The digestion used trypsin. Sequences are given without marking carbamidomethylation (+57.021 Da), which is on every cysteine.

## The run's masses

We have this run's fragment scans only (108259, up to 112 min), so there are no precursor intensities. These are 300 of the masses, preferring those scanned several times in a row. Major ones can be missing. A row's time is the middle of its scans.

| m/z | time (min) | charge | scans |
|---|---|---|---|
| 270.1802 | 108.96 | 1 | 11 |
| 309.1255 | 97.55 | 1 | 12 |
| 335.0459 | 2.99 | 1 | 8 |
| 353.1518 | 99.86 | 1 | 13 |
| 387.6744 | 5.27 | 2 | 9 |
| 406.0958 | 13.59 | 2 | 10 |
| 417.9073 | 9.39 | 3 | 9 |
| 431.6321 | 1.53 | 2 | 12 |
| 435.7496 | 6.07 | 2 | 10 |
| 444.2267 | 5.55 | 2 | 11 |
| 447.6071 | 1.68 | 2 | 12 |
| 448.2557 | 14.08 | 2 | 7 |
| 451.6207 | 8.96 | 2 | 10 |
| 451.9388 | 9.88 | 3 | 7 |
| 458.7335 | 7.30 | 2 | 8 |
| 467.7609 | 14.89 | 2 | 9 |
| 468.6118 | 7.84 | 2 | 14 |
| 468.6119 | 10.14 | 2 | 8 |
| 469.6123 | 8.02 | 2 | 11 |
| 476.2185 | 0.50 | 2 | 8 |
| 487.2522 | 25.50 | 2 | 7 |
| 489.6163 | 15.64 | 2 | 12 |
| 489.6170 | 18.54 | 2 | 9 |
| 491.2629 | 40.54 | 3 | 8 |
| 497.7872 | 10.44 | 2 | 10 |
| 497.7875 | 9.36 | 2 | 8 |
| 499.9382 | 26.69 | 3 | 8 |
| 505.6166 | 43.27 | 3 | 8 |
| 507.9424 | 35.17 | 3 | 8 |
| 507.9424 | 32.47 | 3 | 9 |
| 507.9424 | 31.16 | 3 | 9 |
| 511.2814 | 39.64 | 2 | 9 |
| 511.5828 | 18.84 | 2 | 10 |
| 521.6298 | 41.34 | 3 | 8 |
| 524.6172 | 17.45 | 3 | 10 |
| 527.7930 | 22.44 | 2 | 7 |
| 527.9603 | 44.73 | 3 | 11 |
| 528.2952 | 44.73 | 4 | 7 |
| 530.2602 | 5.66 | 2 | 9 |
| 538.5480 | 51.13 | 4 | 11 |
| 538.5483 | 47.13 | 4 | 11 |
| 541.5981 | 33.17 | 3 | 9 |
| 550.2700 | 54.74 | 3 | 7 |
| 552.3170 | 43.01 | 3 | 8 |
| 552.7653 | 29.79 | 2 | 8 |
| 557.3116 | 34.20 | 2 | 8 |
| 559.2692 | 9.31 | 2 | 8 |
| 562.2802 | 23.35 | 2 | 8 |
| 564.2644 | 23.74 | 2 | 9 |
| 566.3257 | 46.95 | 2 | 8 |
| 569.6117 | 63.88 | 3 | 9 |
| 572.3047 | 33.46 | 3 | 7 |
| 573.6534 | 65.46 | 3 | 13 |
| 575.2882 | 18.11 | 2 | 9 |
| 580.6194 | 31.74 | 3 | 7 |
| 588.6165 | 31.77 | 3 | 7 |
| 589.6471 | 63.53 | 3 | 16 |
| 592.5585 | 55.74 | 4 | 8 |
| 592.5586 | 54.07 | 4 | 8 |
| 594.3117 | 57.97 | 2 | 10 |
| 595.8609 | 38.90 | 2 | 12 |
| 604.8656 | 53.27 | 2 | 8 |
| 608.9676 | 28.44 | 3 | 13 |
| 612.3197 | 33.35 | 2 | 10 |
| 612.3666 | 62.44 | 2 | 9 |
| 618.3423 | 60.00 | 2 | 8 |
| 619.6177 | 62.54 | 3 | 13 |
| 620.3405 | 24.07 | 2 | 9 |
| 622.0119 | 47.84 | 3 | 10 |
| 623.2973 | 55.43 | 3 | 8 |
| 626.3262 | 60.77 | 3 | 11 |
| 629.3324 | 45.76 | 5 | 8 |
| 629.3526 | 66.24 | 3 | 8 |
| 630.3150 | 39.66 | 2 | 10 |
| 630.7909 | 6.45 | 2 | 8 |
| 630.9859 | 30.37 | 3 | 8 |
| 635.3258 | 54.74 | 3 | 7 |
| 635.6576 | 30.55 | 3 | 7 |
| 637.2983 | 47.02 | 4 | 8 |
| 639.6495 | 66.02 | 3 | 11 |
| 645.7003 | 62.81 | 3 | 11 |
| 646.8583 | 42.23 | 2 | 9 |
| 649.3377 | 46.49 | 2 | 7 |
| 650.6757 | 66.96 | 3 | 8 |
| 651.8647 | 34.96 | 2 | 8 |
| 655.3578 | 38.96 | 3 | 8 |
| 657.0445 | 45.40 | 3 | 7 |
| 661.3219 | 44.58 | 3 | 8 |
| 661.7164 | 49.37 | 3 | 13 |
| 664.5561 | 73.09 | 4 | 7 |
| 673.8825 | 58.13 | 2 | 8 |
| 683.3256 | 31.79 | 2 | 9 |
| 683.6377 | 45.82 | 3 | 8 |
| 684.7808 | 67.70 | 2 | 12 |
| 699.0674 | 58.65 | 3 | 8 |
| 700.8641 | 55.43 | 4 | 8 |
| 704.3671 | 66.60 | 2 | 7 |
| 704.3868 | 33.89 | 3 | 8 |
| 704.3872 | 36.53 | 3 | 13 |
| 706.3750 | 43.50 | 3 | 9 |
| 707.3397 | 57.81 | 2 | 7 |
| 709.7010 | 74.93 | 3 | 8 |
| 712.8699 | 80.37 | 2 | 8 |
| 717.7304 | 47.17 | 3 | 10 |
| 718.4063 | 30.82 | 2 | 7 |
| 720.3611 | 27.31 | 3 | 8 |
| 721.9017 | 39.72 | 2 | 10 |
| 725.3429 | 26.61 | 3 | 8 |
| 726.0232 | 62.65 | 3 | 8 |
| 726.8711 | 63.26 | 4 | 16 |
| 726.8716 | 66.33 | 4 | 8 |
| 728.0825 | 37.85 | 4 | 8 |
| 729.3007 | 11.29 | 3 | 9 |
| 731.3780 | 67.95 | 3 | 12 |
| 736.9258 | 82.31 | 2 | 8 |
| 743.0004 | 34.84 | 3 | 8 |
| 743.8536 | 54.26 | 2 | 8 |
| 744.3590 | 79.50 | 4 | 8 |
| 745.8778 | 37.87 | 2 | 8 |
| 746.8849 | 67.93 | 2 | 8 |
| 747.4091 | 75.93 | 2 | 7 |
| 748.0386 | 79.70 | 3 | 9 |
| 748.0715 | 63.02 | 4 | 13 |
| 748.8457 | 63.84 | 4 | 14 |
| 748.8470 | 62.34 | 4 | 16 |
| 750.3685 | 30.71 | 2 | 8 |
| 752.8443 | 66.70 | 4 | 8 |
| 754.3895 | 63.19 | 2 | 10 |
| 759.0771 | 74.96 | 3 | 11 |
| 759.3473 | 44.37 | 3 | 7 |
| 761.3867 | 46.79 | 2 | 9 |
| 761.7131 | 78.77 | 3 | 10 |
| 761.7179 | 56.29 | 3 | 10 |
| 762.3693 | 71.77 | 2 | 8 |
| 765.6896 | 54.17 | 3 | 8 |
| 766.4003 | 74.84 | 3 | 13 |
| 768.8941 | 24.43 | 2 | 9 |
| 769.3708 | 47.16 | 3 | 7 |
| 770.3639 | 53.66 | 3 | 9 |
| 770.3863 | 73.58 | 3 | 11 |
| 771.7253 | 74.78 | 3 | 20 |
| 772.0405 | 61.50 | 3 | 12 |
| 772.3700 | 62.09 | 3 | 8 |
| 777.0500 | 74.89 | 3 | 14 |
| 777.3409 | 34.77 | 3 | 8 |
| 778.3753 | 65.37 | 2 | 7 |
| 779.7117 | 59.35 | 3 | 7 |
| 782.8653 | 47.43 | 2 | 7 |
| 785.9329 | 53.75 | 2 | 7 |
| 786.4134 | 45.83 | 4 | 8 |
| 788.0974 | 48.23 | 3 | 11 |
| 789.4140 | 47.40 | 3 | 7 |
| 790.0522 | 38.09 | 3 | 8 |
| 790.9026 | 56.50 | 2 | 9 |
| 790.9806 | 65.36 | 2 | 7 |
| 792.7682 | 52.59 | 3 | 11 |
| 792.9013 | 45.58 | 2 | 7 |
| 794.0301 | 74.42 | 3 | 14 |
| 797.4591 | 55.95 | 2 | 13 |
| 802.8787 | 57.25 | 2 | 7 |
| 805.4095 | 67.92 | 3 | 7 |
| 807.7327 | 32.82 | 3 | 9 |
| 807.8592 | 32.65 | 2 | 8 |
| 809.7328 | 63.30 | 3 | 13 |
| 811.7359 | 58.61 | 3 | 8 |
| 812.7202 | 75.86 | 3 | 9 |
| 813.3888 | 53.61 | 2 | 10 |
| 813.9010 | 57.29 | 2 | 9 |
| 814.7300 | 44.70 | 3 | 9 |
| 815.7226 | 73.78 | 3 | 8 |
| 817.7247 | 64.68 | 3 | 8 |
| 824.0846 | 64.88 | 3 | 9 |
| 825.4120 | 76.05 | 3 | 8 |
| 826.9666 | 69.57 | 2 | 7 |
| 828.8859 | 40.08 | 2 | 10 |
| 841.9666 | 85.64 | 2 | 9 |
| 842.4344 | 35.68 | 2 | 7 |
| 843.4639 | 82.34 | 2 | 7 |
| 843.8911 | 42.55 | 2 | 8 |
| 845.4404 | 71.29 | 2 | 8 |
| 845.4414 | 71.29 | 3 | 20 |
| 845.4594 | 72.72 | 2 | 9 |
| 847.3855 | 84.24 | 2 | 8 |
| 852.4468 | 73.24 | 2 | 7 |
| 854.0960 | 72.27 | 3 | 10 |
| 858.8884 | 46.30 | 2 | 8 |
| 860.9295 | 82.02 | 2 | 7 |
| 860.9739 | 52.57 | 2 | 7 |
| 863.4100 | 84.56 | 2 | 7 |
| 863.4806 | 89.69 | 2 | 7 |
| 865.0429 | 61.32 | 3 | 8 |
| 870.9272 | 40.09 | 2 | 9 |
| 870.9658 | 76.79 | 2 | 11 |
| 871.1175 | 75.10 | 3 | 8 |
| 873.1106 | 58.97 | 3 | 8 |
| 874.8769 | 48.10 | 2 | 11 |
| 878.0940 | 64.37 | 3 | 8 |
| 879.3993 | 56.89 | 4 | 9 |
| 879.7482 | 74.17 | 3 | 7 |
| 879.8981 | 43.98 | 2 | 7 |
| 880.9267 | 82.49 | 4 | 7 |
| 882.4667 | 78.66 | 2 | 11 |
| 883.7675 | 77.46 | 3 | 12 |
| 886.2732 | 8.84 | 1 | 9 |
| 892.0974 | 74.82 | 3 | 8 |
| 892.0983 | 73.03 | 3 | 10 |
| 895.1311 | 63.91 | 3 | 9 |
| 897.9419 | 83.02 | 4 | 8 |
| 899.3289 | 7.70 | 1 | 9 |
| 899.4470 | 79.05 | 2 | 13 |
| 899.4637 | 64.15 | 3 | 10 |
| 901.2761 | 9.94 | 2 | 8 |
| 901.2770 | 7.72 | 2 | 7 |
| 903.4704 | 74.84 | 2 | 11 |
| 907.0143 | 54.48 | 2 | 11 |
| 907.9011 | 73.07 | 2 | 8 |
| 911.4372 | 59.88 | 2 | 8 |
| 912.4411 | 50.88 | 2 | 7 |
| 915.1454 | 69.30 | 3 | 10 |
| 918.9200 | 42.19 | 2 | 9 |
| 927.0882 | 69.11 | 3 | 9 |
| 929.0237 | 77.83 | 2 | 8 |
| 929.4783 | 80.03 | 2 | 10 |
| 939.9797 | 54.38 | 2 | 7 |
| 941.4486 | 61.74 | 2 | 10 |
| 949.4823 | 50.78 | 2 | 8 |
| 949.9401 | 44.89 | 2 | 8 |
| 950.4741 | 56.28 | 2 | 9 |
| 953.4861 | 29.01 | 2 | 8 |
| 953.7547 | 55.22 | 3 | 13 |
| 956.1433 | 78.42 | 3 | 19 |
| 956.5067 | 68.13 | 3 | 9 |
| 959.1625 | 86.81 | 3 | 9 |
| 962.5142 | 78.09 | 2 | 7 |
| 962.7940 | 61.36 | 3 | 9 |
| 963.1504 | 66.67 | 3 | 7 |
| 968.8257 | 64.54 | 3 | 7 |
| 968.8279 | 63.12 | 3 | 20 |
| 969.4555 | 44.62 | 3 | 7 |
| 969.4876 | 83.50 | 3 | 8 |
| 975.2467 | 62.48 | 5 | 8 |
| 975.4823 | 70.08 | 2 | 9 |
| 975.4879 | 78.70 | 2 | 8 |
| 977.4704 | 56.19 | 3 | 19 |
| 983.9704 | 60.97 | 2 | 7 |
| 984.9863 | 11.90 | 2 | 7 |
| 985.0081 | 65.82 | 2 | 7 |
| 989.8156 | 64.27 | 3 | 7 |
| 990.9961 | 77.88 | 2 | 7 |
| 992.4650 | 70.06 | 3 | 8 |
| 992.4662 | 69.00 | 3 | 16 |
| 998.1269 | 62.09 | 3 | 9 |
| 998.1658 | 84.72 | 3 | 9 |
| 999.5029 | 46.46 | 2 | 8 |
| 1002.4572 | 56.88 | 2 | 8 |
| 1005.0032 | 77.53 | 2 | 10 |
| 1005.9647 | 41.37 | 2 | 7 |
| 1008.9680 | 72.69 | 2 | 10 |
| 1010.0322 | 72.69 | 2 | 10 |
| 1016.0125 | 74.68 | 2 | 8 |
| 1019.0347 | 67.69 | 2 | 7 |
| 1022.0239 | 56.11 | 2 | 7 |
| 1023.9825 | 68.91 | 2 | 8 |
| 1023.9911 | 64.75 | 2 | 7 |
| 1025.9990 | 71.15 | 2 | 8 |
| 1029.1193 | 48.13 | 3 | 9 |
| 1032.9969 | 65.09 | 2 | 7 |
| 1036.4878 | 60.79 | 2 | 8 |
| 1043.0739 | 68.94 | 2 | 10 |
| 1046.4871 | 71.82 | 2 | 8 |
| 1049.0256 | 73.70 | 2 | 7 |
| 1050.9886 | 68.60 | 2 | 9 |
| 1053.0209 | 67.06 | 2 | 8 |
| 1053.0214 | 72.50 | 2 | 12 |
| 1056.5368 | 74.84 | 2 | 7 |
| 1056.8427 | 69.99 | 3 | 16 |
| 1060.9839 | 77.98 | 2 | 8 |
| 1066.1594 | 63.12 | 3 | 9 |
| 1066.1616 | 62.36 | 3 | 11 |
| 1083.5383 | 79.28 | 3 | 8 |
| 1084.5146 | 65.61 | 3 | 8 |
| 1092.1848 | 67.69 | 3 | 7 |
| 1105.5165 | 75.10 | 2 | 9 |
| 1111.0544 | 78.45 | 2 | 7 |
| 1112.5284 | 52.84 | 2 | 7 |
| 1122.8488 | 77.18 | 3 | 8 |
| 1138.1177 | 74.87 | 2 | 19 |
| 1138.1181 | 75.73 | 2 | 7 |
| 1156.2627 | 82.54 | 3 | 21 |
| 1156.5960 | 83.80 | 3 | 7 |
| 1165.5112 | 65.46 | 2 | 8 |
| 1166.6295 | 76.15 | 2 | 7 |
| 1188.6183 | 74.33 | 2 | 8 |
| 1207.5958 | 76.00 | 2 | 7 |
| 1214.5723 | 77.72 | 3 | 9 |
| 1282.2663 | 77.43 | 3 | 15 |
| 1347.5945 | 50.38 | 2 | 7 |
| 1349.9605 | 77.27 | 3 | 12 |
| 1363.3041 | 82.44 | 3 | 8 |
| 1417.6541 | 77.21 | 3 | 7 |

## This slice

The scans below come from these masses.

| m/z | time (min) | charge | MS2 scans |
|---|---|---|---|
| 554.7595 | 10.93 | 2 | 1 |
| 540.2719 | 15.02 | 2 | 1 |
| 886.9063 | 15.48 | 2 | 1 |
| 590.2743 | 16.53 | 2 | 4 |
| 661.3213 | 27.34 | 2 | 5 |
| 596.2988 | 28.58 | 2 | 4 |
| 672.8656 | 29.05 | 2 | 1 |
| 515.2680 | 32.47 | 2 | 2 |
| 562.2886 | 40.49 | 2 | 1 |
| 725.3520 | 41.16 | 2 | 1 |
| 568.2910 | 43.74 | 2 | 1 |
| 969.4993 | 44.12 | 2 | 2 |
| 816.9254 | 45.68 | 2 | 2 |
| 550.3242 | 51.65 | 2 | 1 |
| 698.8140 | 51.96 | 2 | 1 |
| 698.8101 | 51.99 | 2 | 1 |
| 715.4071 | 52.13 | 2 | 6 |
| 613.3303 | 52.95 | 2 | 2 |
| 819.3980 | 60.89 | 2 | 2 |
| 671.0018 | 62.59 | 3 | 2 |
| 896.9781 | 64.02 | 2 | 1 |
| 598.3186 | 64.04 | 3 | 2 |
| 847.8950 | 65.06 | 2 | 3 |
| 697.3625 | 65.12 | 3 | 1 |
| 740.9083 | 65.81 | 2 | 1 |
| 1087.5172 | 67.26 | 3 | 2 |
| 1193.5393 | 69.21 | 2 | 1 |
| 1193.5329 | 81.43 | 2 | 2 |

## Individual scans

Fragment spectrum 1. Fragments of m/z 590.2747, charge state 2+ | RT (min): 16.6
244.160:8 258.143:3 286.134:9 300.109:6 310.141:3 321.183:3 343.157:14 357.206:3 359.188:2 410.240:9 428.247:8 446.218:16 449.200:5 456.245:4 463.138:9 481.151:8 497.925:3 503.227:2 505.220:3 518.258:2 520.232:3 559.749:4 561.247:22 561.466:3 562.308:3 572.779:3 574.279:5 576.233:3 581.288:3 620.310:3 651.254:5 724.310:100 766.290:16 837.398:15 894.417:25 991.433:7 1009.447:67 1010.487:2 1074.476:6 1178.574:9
Fragment assignments: 244.16 [y2] | 258.14 [a3] | 286.13 [b3] | 343.16 [b4] | 359.19 [y3] | 428.25 [a5] | 446.22 [y4] | 449.20 [internal-DGIY] | 456.25 [b5] | 481.15 [internal-YDSD] | 505.22 [y9 2+] | 561.25 [y5] | 724.31 [y6] | 837.40 [y7] | 894.42 [y8] | 991.43 [y9-H2O] | 1009.45 [y9]
Suggested sequence: AVDGIYDSDPK
Est. probability: 0.99
Next best: -

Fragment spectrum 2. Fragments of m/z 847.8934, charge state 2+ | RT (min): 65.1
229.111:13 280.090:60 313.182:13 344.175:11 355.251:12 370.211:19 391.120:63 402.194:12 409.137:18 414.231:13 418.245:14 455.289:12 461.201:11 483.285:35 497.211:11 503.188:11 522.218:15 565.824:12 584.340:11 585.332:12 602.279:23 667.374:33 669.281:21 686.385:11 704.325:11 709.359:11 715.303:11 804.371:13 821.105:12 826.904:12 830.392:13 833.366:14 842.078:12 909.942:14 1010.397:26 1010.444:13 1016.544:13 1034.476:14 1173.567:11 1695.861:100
Fragment assignments: 280.09 [y2] | 313.18 [b3] | 344.18 [internal-IET] | 370.21 [b4] | 391.12 [y3-H2O] | 409.14 [y3] | 483.29 [b5] | 522.22 [y4] | 584.34 [b6] | 602.28 [internal-PDEFI] | 667.37 [b7-H2O] | 669.28 [y5] | 1010.40 [y8] | 1173.57 [b11]
Suggested sequence: LAQGITTPDEFIETC
Est. probability: 0.99
Next best: -

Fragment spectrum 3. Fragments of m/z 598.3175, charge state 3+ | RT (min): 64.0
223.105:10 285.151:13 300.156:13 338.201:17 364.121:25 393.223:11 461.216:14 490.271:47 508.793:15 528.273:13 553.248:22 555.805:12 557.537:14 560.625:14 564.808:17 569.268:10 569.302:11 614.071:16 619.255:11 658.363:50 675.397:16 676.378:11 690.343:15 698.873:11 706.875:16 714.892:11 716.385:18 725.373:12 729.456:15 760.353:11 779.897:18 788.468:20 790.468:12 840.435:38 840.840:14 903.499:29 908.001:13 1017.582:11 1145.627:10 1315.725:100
Fragment assignments: 285.15 [internal-NGI] | 338.20 [y6 2+] | 393.22 [y3] | 490.27 [y4] | 508.79 [y9 2+] | 560.63 [y15 3+] | 564.81 [y10-NH3 2+] | 658.36 [y12 2+] | 675.40 [y6] | 706.88 [y13-NH3 2+] | 760.35 [b7-NH3] | 788.47 [y7] | 840.44 [y15 2+] | 903.50 [y8] | 1145.63 [y10] | 1315.73 [y12]
Suggested sequence: ISYNGIEIDLGKPFAR
Est. probability: 0.99
Next best: -

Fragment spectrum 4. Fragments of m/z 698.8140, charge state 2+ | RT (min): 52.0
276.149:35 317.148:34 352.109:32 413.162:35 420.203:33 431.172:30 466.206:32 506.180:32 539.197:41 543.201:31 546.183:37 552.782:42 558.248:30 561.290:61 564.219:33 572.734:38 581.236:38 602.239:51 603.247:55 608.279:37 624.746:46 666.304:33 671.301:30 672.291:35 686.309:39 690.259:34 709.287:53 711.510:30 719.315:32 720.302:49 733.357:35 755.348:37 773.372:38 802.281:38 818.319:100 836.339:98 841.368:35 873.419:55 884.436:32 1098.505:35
Fragment assignments: 431.17 [y4-NH3] | 561.29 [y5] | 690.26 [b6-H2O] | 773.37 [y7-NH3] | 818.32 [b7-H2O] | 836.34 [b7]
Suggested sequence: TEDFNTQLNDSL
Est. probability: 0.55
Next best: other [0.45]

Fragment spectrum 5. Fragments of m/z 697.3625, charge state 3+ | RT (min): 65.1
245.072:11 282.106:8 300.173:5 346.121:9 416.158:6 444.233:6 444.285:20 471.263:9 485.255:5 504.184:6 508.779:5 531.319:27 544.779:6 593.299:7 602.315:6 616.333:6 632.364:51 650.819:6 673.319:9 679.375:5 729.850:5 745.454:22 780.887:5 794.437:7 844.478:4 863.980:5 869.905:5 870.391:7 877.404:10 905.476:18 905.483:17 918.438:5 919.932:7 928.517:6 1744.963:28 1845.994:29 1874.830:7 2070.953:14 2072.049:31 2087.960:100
Fragment assignments: 245.07 [b2] | 346.12 [b3] | 444.23 [y8-H2O 2+] | 444.29 [y4] | 504.18 [b5] | 531.32 [y5] | 593.30 [b11 2+] | 632.36 [y6] | 673.32 [b12 2+] | 679.38 [y12 2+] | 729.85 [b13 2+] | 745.45 [y7] | 844.48 [y15 2+] | 863.98 [y16-H2O 2+] | 905.48 [y8] | 1744.96 [y16] | 1845.99 [y17]
Suggested sequence: DETGTTKPLLECITSGVIR
Est. probability: 0.99
Next best: -

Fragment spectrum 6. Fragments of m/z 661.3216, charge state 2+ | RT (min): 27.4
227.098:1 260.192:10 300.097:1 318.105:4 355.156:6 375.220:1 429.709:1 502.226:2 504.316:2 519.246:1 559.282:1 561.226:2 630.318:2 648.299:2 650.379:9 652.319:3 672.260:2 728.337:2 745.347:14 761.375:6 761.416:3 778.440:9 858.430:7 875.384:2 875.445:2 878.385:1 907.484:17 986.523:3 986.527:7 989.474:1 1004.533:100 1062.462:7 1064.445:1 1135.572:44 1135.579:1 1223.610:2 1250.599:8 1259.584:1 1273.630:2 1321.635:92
Fragment assignments: no ion series assigned
Suggested sequence: no reliable match

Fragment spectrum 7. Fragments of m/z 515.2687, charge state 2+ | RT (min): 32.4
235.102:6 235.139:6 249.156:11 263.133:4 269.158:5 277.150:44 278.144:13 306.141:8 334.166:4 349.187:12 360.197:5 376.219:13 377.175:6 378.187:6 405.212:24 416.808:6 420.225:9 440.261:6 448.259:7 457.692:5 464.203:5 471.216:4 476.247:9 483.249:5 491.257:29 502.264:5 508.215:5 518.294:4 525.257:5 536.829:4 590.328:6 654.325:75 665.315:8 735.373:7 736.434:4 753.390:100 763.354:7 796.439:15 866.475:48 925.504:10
Fragment assignments: 249.16 [a2] | 277.15 [b2] | 306.14 [internal-YAA] | 349.19 [y3] | 376.22 [b3] | 405.21 [internal-VYAA] | 420.23 [y4] | 491.26 [y5] | 654.33 [y6] | 753.39 [y7] | 866.48 [y8]
Suggested sequence: YLVYAAAMK
Est. probability: 0.99
Next best: -

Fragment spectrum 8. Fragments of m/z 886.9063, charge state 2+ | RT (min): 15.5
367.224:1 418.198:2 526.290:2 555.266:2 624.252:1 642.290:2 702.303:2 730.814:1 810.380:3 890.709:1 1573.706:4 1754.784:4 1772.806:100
Fragment assignments: 418.20 [y4] | 526.29 [b6] | 555.27 [y5] | 624.25 [y11 2+] | 642.29 [y6] | 702.30 [y13 2+] | 730.81 [y14 2+] | 810.38 [y8] | 1573.71 [y15] | 1772.81 [precursor]
Suggested sequence: AQLGGVYCNPASHGEGR
Est. probability: 0.99
Next best: -

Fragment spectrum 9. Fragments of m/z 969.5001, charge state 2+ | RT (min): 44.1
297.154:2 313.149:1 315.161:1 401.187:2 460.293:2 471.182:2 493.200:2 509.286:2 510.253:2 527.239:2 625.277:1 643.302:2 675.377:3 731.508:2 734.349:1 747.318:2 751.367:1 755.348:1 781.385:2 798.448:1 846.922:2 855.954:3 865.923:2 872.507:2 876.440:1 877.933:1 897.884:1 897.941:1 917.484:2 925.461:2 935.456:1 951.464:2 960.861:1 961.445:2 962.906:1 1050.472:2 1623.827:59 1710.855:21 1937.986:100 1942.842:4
Fragment assignments: 297.15 [b4-H2O] | 315.16 [b4] | 460.29 [y4] | 675.38 [y6] | 846.92 [y17-H2O 2+] | 1623.83 [y16] | 1710.86 [y17] | 1937.99 [precursor]
Suggested sequence: GAVSPPGGDISEPVSQATLR
Est. probability: 0.45
Next best: other [0.55]

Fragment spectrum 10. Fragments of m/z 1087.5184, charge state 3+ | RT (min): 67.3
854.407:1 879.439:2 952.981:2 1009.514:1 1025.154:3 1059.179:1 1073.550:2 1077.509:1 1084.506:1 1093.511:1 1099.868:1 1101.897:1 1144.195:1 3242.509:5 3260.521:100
Fragment assignments: 879.44 [y15 2+] | 952.98 [y16 2+] | 1009.51 [y17 2+] | 3260.52 [precursor]
Suggested sequence: STFSEDNGYELIFDDAQQKQENQLTAIR
Est. probability: 0.60
Next best: other [0.40]

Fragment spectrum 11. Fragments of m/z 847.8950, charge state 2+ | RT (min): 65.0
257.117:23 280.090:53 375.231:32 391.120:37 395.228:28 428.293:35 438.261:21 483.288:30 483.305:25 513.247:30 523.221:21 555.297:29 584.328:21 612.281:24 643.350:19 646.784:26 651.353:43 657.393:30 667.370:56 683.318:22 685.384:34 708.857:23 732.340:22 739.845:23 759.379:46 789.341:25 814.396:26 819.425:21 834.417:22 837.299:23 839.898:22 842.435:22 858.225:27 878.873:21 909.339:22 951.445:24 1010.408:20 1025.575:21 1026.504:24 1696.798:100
Fragment assignments: 483.29 [b5] | 657.39 [a7] | 667.37 [b7-H2O] | 685.38 [b7] | 1010.41 [y8] | 1026.50 [b10]
Suggested sequence: LAQGITTPDEFIETC
Est. probability: 0.60
Next best: other [0.40]

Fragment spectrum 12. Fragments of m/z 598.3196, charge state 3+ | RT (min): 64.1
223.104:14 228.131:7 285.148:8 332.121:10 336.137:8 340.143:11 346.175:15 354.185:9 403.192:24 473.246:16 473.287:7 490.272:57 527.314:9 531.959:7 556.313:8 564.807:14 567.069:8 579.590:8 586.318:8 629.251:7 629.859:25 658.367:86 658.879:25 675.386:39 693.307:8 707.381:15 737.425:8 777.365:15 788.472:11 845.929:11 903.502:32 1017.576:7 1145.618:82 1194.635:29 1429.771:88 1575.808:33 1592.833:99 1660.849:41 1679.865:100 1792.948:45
Same precursor as scan 3 and at about the same time. Shared peaks include that scan's y4, y6, y7, y8, y10 and y12 2+.
Fragment assignments: 346.18 [b3-H2O] | 473.25 [y4-NH3] | 490.27 [y4] | 564.81 [y10-NH3 2+] | 629.86 [y11 2+] | 658.37 [y12 2+] | 675.39 [y6] | 777.37 [b7] | 788.47 [y7] | 903.50 [y8] | 1145.62 [y10] | 1429.77 [y13] | 1575.81 [y14-NH3] | 1592.83 [y14] | 1679.87 [y15] | 1792.95 [precursor]
Suggested sequence: ISYNGIEIDLGKPFAR
Est. probability: 0.99
Next best: -

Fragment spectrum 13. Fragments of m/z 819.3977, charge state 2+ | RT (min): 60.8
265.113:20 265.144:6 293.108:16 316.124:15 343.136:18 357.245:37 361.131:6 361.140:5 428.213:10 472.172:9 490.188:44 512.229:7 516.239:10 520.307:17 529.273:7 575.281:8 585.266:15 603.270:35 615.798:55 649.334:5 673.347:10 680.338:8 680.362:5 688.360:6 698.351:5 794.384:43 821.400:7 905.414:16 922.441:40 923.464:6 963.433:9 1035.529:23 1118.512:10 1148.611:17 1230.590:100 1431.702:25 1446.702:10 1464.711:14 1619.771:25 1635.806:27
Fragment assignments: 343.14 [b3-H2O] | 357.25 [y3] | 472.17 [b4-H2O] | 490.19 [b4] | 516.24 [internal-SWEL] | 520.31 [y4] | 575.28 [a5] | 585.27 [b5-H2O] | 603.27 [b5] | 680.34 [y5] | 698.35 [b6-H2O] | 794.38 [y6] | 905.41 [y7-NH3] | 922.44 [y7] | 1035.53 [y8] | 1118.51 [b9] | 1148.61 [y9] | 1446.70 [y11-NH3]
Suggested sequence: SSWELLQNCYPIK
Est. probability: 0.99
Next best: -

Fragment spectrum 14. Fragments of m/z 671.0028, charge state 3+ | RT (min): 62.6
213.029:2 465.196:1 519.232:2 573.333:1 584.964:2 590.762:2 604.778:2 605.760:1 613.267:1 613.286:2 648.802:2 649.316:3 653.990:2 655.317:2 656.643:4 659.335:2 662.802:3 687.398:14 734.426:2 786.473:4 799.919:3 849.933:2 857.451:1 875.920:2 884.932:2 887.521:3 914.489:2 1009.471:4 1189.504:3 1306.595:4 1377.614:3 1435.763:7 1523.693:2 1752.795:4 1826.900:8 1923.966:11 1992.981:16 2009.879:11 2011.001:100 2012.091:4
Fragment assignments: 465.20 [internal-FEST] | 519.23 [b9 2+] | 613.29 [b11 2+] | 662.80 [b12 2+] | 687.40 [y6] | 786.47 [y7] | 799.92 [y14 2+] | 887.52 [y8] | 1306.60 [b12-H2O] | 1377.61 [b13-H2O] | 1435.76 [y13] | 1523.69 [b14] | 1826.90 [y16] | 1923.97 [y17] | 2011.00 [precursor]
Suggested sequence: SPNNYGKFESTVAQILDK
Est. probability: 0.99
Next best: -

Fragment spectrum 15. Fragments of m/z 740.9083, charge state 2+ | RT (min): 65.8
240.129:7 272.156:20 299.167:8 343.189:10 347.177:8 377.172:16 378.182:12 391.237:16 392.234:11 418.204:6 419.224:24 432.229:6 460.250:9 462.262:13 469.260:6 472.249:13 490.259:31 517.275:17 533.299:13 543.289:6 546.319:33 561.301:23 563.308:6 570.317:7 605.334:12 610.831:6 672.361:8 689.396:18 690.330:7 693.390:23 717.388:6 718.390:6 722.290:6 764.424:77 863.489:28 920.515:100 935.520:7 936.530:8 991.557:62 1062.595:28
Fragment assignments: 272.16 [b3] | 299.17 [internal-AAGV] | 419.22 [b4] | 472.25 [b5-H2O] | 490.26 [b5] | 543.29 [b6-H2O] | 546.32 [y6] | 561.30 [b6] | 605.33 [y13 2+] | 689.40 [a8] | 693.39 [y7] | 717.39 [b8] | 764.42 [y8] | 863.49 [y9] | 920.52 [y10] | 991.56 [y11] | 1062.60 [y12]
Suggested sequence: TGIFAAGVAFGTAGIK
Est. probability: 0.99
Next best: -

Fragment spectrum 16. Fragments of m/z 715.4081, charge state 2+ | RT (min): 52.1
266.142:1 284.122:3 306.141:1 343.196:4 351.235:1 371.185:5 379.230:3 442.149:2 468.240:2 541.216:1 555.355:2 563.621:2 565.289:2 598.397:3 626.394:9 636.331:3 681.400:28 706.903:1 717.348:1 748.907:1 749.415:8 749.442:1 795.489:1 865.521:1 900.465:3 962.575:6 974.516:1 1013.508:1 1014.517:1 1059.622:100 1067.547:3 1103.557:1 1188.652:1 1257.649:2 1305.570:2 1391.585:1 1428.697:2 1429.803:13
Fragment assignments: 284.12 [internal-GEP] | 343.20 [a4] | 371.19 [b4] | 379.23 [internal-PPAI] | 468.24 [b5] | 565.29 [b6] | 636.33 [b7] | 681.40 [y7] | 706.90 [precursor-NH3 2+] | 749.42 [b8] | 865.52 [y9] | 962.58 [y10] | 974.52 [b11] | 1059.62 [y11] | 1188.65 [y12] | 1429.80 [precursor]
Suggested sequence: ALGEPPAIPGAPAIR
Est. probability: 0.99
Next best: -

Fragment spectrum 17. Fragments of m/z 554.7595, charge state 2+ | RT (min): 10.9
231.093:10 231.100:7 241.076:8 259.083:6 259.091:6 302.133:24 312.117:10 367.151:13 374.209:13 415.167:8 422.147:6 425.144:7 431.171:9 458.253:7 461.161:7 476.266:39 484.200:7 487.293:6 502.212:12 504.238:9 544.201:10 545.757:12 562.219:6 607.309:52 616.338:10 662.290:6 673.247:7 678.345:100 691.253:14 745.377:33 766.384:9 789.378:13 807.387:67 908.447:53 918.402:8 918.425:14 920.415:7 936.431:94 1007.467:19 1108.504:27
Fragment assignments: 259.09 [internal-EE] | 302.13 [b3] | 431.17 [b4] | 476.27 [y4] | 484.20 [b5-H2O] | 502.21 [b5] | 504.24 [y9 2+] | 545.76 [precursor-H2O 2+] | 607.31 [y5] | 678.35 [y6] | 789.38 [y7-H2O] | 807.39 [y7] | 918.43 [y8-H2O] | 936.43 [y8] | 1007.47 [y9]
Suggested sequence: TAEEAMTEVK
Est. probability: 0.99
Next best: -

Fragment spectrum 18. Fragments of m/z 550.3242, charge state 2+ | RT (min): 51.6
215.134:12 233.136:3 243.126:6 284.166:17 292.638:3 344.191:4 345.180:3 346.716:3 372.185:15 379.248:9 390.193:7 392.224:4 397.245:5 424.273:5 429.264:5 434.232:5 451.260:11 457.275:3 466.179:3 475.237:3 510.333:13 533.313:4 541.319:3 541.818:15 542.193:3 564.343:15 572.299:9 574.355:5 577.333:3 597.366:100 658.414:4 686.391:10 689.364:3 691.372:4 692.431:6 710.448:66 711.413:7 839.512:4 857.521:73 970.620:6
Fragment assignments: 215.13 [a2] | 284.17 [y2] | 346.72 [y6-H2O 2+] | 372.19 [b3-H2O] | 390.19 [b3] | 397.25 [y3] | 429.26 [y7 2+] | 451.26 [internal-SLIH] | 510.33 [y4] | 541.32 [precursor-H2O 2+] | 541.82 [precursor-NH3 2+] | 572.30 [b5-H2O] | 597.37 [y5] | 692.43 [y6-H2O] | 710.45 [y6] | 839.51 [y7-H2O] | 857.52 [y7] | 970.62 [y8]
Suggested sequence: ELFISLIHK
Est. probability: 0.99
Next best: -

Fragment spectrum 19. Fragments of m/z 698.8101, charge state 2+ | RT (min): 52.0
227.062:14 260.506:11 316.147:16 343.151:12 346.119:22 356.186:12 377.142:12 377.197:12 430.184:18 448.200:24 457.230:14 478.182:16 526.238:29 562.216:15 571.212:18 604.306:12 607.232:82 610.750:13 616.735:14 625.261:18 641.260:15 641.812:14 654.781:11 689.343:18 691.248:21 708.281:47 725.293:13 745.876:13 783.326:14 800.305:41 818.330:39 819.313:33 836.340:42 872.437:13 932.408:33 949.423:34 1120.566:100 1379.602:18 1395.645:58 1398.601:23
Fragment assignments: 316.15 [y3-H2O] | 346.12 [b3] | 377.14 [internal-DFN] | 448.20 [y4] | 607.23 [b5] | 689.34 [y6] | 691.25 [b6-NH3] | 708.28 [b6] | 818.33 [b7-H2O] | 819.31 [b7-NH3] | 836.34 [b7] | 949.42 [b8]
Suggested sequence: TEDFNTQLNDSL
Est. probability: 0.85
Next best: other [0.15]

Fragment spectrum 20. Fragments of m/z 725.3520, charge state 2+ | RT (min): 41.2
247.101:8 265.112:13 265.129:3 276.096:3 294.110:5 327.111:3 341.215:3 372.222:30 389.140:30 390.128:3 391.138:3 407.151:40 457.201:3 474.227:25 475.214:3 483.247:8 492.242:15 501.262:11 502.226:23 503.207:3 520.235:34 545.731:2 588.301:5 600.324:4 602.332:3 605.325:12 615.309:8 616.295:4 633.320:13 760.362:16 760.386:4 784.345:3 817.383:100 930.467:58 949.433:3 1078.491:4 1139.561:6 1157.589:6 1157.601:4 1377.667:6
Fragment assignments: 265.11 [a2] | 341.22 [internal-NII] | 372.22 [y3] | 389.14 [b3-H2O] | 390.13 [b3-NH3] | 407.15 [b3] | 483.25 [y4-H2O] | 492.24 [a4] | 501.26 [y4] | 502.23 [b4-H2O] | 503.21 [b4-NH3] | 520.24 [b4] | 600.32 [y5] | 605.33 [a5] | 615.31 [b5-H2O] | 616.30 [b5-NH3] | 633.32 [b5] | 760.36 [y6] | 817.38 [y7] | 930.47 [y8] | 949.43 [b8] | 1078.49 [b9] | 1139.56 [y10-H2O] | 1157.60 [y10]
Suggested sequence: EYNIIGCVEPQK
Est. probability: 0.99
Next best: -

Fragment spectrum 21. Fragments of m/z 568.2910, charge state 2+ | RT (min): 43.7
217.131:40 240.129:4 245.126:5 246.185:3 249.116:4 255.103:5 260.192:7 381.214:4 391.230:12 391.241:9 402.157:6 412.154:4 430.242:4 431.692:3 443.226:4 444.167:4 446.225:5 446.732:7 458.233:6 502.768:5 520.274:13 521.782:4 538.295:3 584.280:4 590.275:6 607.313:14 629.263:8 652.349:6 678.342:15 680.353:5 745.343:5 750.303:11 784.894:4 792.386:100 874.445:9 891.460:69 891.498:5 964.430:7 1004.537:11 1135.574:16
Fragment assignments: 217.13 [a2] | 245.13 [b2] | 260.19 [y2] | 391.24 [y3] | 402.16 [internal-NASE] | 430.24 [a4] | 446.23 [y8 2+] | 458.23 [b4] | 502.77 [y9 2+] | 520.27 [y4] | 590.28 [y5-NH3] | 607.31 [y5] | 678.34 [y6] | 745.34 [b7] | 792.39 [y7] | 874.45 [y8-NH3] | 891.46 [y8] | 1004.54 [y9] | 1135.57 [precursor]
Suggested sequence: MLVNASEMLK
Est. probability: 0.99
Next best: -

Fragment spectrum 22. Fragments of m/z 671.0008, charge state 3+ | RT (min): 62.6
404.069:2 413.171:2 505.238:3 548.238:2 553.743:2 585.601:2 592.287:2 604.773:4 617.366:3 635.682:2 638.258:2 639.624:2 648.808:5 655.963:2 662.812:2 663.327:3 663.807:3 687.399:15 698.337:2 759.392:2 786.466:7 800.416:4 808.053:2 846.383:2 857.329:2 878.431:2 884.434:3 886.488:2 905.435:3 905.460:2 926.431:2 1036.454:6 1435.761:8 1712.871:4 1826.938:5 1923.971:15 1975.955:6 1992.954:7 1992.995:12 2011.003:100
The same precursor as scan 14 and at about the same time. The peaks in common include scan 14's b12 2+, y6, y7, y13, y16 and y17.
Fragment assignments: 413.17 [b4] | 553.74 [b10-H2O 2+] | 604.77 [b11-NH3 2+] | 662.81 [b12 2+] | 687.40 [y6] | 698.34 [b13 2+] | 786.47 [y7] | 905.46 [y16-NH3 2+] | 1435.76 [y13] | 1712.87 [y15] | 1826.94 [y16] | 1923.97 [y17] | 2011.00 [precursor]
Suggested sequence: SPNNYGKFESTVAQILDK
Est. probability: 0.90
Next best: -

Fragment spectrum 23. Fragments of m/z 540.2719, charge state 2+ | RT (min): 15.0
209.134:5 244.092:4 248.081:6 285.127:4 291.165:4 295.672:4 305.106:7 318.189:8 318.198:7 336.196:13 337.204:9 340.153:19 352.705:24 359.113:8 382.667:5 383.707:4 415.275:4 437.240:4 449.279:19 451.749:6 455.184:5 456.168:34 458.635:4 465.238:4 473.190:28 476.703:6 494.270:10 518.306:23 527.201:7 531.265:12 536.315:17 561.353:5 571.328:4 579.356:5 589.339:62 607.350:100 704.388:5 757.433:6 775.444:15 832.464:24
Fragment assignments: 209.13 [a2] | 248.08 [y2] | 305.11 [y3] | 318.19 [b3-H2O] | 336.20 [b3] | 352.71 [b7 2+] | 359.11 [y4-NH3] | 449.28 [b4] | 455.18 [y5-H2O] | 456.17 [y5-NH3] | 465.24 [b10-NH3 2+] | 473.19 [y5] | 518.31 [b5-H2O] | 527.20 [y6-NH3] | 531.27 [precursor-H2O 2+] | 536.32 [b5] | 579.36 [a6] | 589.34 [b6-H2O] | 607.35 [b6] | 757.43 [b8-H2O] | 775.44 [b8] | 832.46 [b9]
Suggested sequence: HVVISAPAGND
Est. probability: 0.99
Next best: -

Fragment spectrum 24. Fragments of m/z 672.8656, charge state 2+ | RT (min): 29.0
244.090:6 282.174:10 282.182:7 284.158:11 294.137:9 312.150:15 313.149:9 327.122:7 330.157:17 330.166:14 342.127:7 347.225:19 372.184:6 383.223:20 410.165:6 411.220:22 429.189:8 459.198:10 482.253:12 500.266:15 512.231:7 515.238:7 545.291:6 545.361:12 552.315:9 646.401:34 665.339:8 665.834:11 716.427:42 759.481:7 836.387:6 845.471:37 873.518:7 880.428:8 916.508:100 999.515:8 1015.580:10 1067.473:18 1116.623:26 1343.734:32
Fragment assignments: 312.15 [b3-H2O] | 330.17 [b3] | 347.23 [y3] | 411.22 [b4-H2O] | 482.25 [b5-H2O] | 500.27 [b5] | 545.36 [y5] | 716.43 [y7] | 845.47 [y8] | 916.51 [y9] | 1015.58 [y10] | 1116.62 [y11]
Suggested sequence: EVTVAEGNVVTVK
Est. probability: 0.99
Next best: -

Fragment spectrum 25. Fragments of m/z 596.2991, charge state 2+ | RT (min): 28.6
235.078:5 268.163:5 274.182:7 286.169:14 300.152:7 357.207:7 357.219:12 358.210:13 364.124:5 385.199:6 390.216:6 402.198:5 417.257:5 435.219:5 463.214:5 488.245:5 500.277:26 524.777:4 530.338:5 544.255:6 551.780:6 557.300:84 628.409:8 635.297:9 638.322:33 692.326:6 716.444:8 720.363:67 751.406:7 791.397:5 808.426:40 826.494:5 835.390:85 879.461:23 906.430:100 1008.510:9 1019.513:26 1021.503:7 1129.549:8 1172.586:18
Fragment assignments: 268.16 [b3-H2O] | 274.18 [y2] | 286.17 [b3] | 300.15 [internal-LAD] | 357.22 [b4] | 463.21 [internal-LADY] | 500.28 [y4] | 551.78 [y10-H2O 2+] | 557.30 [y5] | 635.30 [b6] | 692.33 [b7] | 720.36 [y6] | 835.39 [y7] | 906.43 [y8] | 1019.51 [y9]
Suggested sequence: ATLADYGPEVR
Est. probability: 0.99
Next best: -
Probable second peptide in the scan: AIEAGISVYNR (2+), giving 638.32 [y5] | 751.41 [y6] | 808.43 [y7] | 879.46 [y8] | 1008.51 [y9]

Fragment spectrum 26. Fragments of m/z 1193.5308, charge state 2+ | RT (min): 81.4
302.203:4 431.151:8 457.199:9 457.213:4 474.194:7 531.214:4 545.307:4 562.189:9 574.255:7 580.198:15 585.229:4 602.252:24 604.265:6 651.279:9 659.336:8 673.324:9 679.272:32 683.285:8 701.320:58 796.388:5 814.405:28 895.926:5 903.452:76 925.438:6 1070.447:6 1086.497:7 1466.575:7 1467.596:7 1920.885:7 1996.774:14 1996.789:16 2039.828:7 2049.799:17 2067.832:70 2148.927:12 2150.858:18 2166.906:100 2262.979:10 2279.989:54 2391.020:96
Fragment assignments: 302.20 [y3] | 580.20 [b5-NH3] | 659.34 [y7] | 679.27 [b6-NH3] | 903.45 [y9] | 1466.58 [b13-NH3] | 1920.89 [y18] | 1996.79 [b18-NH3] | 2067.83 [b19-NH3] | 2166.91 [b20-NH3] | 2279.99 [b21-NH3]
Suggested sequence: QSYSMVDDTHYGVPFDNGAVIA
Est. probability: 0.60
Next best: other [0.40]

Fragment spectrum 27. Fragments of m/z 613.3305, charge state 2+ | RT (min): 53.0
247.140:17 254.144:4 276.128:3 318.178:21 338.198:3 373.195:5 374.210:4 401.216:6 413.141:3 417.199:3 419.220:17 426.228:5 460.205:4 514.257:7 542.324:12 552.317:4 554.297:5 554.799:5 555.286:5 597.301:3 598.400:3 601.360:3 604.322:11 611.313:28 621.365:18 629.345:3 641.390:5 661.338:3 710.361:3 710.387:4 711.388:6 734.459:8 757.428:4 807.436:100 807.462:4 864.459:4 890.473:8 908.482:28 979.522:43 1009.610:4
Fragment assignments: no ion series assigned
Suggested sequence: unknown

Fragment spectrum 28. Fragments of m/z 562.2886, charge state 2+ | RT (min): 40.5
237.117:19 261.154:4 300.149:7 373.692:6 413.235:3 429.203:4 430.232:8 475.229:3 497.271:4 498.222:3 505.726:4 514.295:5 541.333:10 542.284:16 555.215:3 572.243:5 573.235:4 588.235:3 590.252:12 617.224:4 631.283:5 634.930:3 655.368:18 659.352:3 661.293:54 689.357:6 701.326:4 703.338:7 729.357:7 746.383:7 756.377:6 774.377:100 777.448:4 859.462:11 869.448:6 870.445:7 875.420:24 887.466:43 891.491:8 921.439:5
Fragment assignments: 413.24 [internal-DAII] | 429.20 [internal-NKDA] | 475.23 [b4] | 572.24 [b5-H2O] | 573.24 [b5-NH3] | 590.25 [b5] | 661.29 [b6] | 746.38 [a7] | 756.38 [b7-H2O] | 774.38 [b7] | 777.45 [y7] | 859.46 [a8] | 869.45 [b8-H2O] | 870.45 [b8-NH3] | 887.47 [b8] | 891.49 [y8]
Suggested sequence: TMNKDAIIFA
Est. probability: 0.99
Next best: -

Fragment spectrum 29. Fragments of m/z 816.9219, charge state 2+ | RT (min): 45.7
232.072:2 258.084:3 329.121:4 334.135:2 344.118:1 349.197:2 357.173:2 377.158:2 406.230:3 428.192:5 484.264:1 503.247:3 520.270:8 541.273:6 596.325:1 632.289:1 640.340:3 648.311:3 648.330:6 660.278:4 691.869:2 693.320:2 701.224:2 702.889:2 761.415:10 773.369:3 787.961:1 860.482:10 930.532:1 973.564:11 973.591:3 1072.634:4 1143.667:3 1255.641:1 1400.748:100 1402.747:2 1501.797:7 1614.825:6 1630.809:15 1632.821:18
Fragment assignments: 406.23 [y4] | 428.19 [internal-PCAV] | 503.25 [y5-NH3] | 520.27 [y5] | 632.29 [a6] | 648.33 [y6] | 660.28 [b6] | 691.87 [y13-H2O 2+] | 761.42 [y7] | 773.37 [b7] | 860.48 [y8] | 973.56 [y9] | 1072.63 [y10] | 1143.67 [y11] | 1400.75 [y13] | 1501.80 [y14]
Suggested sequence: MTPCAVLVIQNGTTK
Est. probability: 0.99
Next best: -

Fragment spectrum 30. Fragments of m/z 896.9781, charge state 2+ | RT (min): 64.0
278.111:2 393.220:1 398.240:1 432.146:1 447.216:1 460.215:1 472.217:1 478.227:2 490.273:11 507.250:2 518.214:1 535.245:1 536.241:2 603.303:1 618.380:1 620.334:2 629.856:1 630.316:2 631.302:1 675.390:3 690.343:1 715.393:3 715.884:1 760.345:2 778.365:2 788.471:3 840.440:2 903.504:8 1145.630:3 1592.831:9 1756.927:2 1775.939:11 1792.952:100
The same neutral mass as scan 12, at another charge and at about the same time. Shared peaks include that scan's y4, y6, y7, y8, y10, y11 2+ and y14.
Fragment assignments: 393.22 [y3] | 460.22 [b4-H2O] | 478.23 [b4] | 490.27 [y4] | 507.25 [a5] | 518.21 [b5-NH3] | 535.25 [b5] | 618.38 [y5] | 629.86 [y11 2+] | 630.32 [b6-H2O] | 631.30 [b6-NH3] | 675.39 [y6] | 715.39 [y13 2+] | 760.35 [b7-NH3] | 788.47 [y7] | 840.44 [y15 2+] | 903.50 [y8] | 1145.63 [y10] | 1592.83 [y14] | 1792.95 [precursor]
Suggested sequence: ISYNGIEIDLGKPFAR
Est. probability: 0.99
Next best: -

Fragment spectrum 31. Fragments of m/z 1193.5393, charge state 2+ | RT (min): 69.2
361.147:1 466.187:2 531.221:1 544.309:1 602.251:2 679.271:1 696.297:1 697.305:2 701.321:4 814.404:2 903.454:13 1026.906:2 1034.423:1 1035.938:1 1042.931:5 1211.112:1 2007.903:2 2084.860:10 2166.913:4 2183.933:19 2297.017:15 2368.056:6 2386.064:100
Fragment assignments: 361.15 [b3-H2O] | 466.19 [b4] | 531.22 [internal-PFDNG] | 544.31 [y6] | 602.25 [internal-PFDNGA] | 679.27 [b6-NH3] | 696.30 [b6] | 903.45 [y9] | 1034.42 [b19-NH3 2+] | 1042.93 [b19 2+] | 2007.90 [y19] | 2084.86 [b19] | 2166.91 [b20-NH3] | 2183.93 [b20] | 2297.02 [b21] | 2386.06 [precursor]
Suggested sequence: QSYSMVDDTHYGVPFDNGAVIA
Est. probability: 0.90
Next best: -

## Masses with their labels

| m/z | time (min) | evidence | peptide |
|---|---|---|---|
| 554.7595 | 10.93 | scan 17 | TAEEAMTEVK |
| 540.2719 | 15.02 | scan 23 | HVVISAPAGND |
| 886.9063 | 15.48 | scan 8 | AQLGGVYCNPASHGEGR |
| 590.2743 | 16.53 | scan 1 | AVDGIYDSDPK |
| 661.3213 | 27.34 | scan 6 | unlabelled |
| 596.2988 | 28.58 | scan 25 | ATLADYGPEVR |
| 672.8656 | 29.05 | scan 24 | EVTVAEGNVVTVK |
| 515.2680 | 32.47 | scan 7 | YLVYAAAMK |
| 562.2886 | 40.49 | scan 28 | TMNKDAIIFA |
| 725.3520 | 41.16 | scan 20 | EYNIIGCVEPQK |
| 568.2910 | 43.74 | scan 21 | MLVNASEMLK |
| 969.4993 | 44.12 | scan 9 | GAVSPPGGDISEPVSQATLR (only a guess) |
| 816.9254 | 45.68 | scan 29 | MTPCAVLVIQNGTTK |
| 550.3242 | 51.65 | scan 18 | ELFISLIHK |
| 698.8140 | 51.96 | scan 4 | TEDFNTQLNDSL (uncertain) |
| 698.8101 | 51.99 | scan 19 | TEDFNTQLNDSL |
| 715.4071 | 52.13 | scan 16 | ALGEPPAIPGAPAIR |
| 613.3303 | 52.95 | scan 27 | unlabelled |
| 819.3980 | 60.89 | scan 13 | SSWELLQNCYPIK |
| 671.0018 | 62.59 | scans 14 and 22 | SPNNYGKFESTVAQILDK |
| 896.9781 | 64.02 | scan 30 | ISYNGIEIDLGKPFAR |
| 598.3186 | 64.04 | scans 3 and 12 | ISYNGIEIDLGKPFAR |
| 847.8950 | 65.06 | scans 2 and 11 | LAQGITTPDEFIETC |
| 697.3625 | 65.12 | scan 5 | DETGTTKPLLECITSGVIR |
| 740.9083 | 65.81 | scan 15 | TGIFAAGVAFGTAGIK |
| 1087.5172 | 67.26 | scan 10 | STFSEDNGYELIFDDAQQKQENQLTAIR (uncertain) |
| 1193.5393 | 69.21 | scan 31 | QSYSMVDDTHYGVPFDNGAVIA |
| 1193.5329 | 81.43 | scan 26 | QSYSMVDDTHYGVPFDNGAVIA (uncertain) |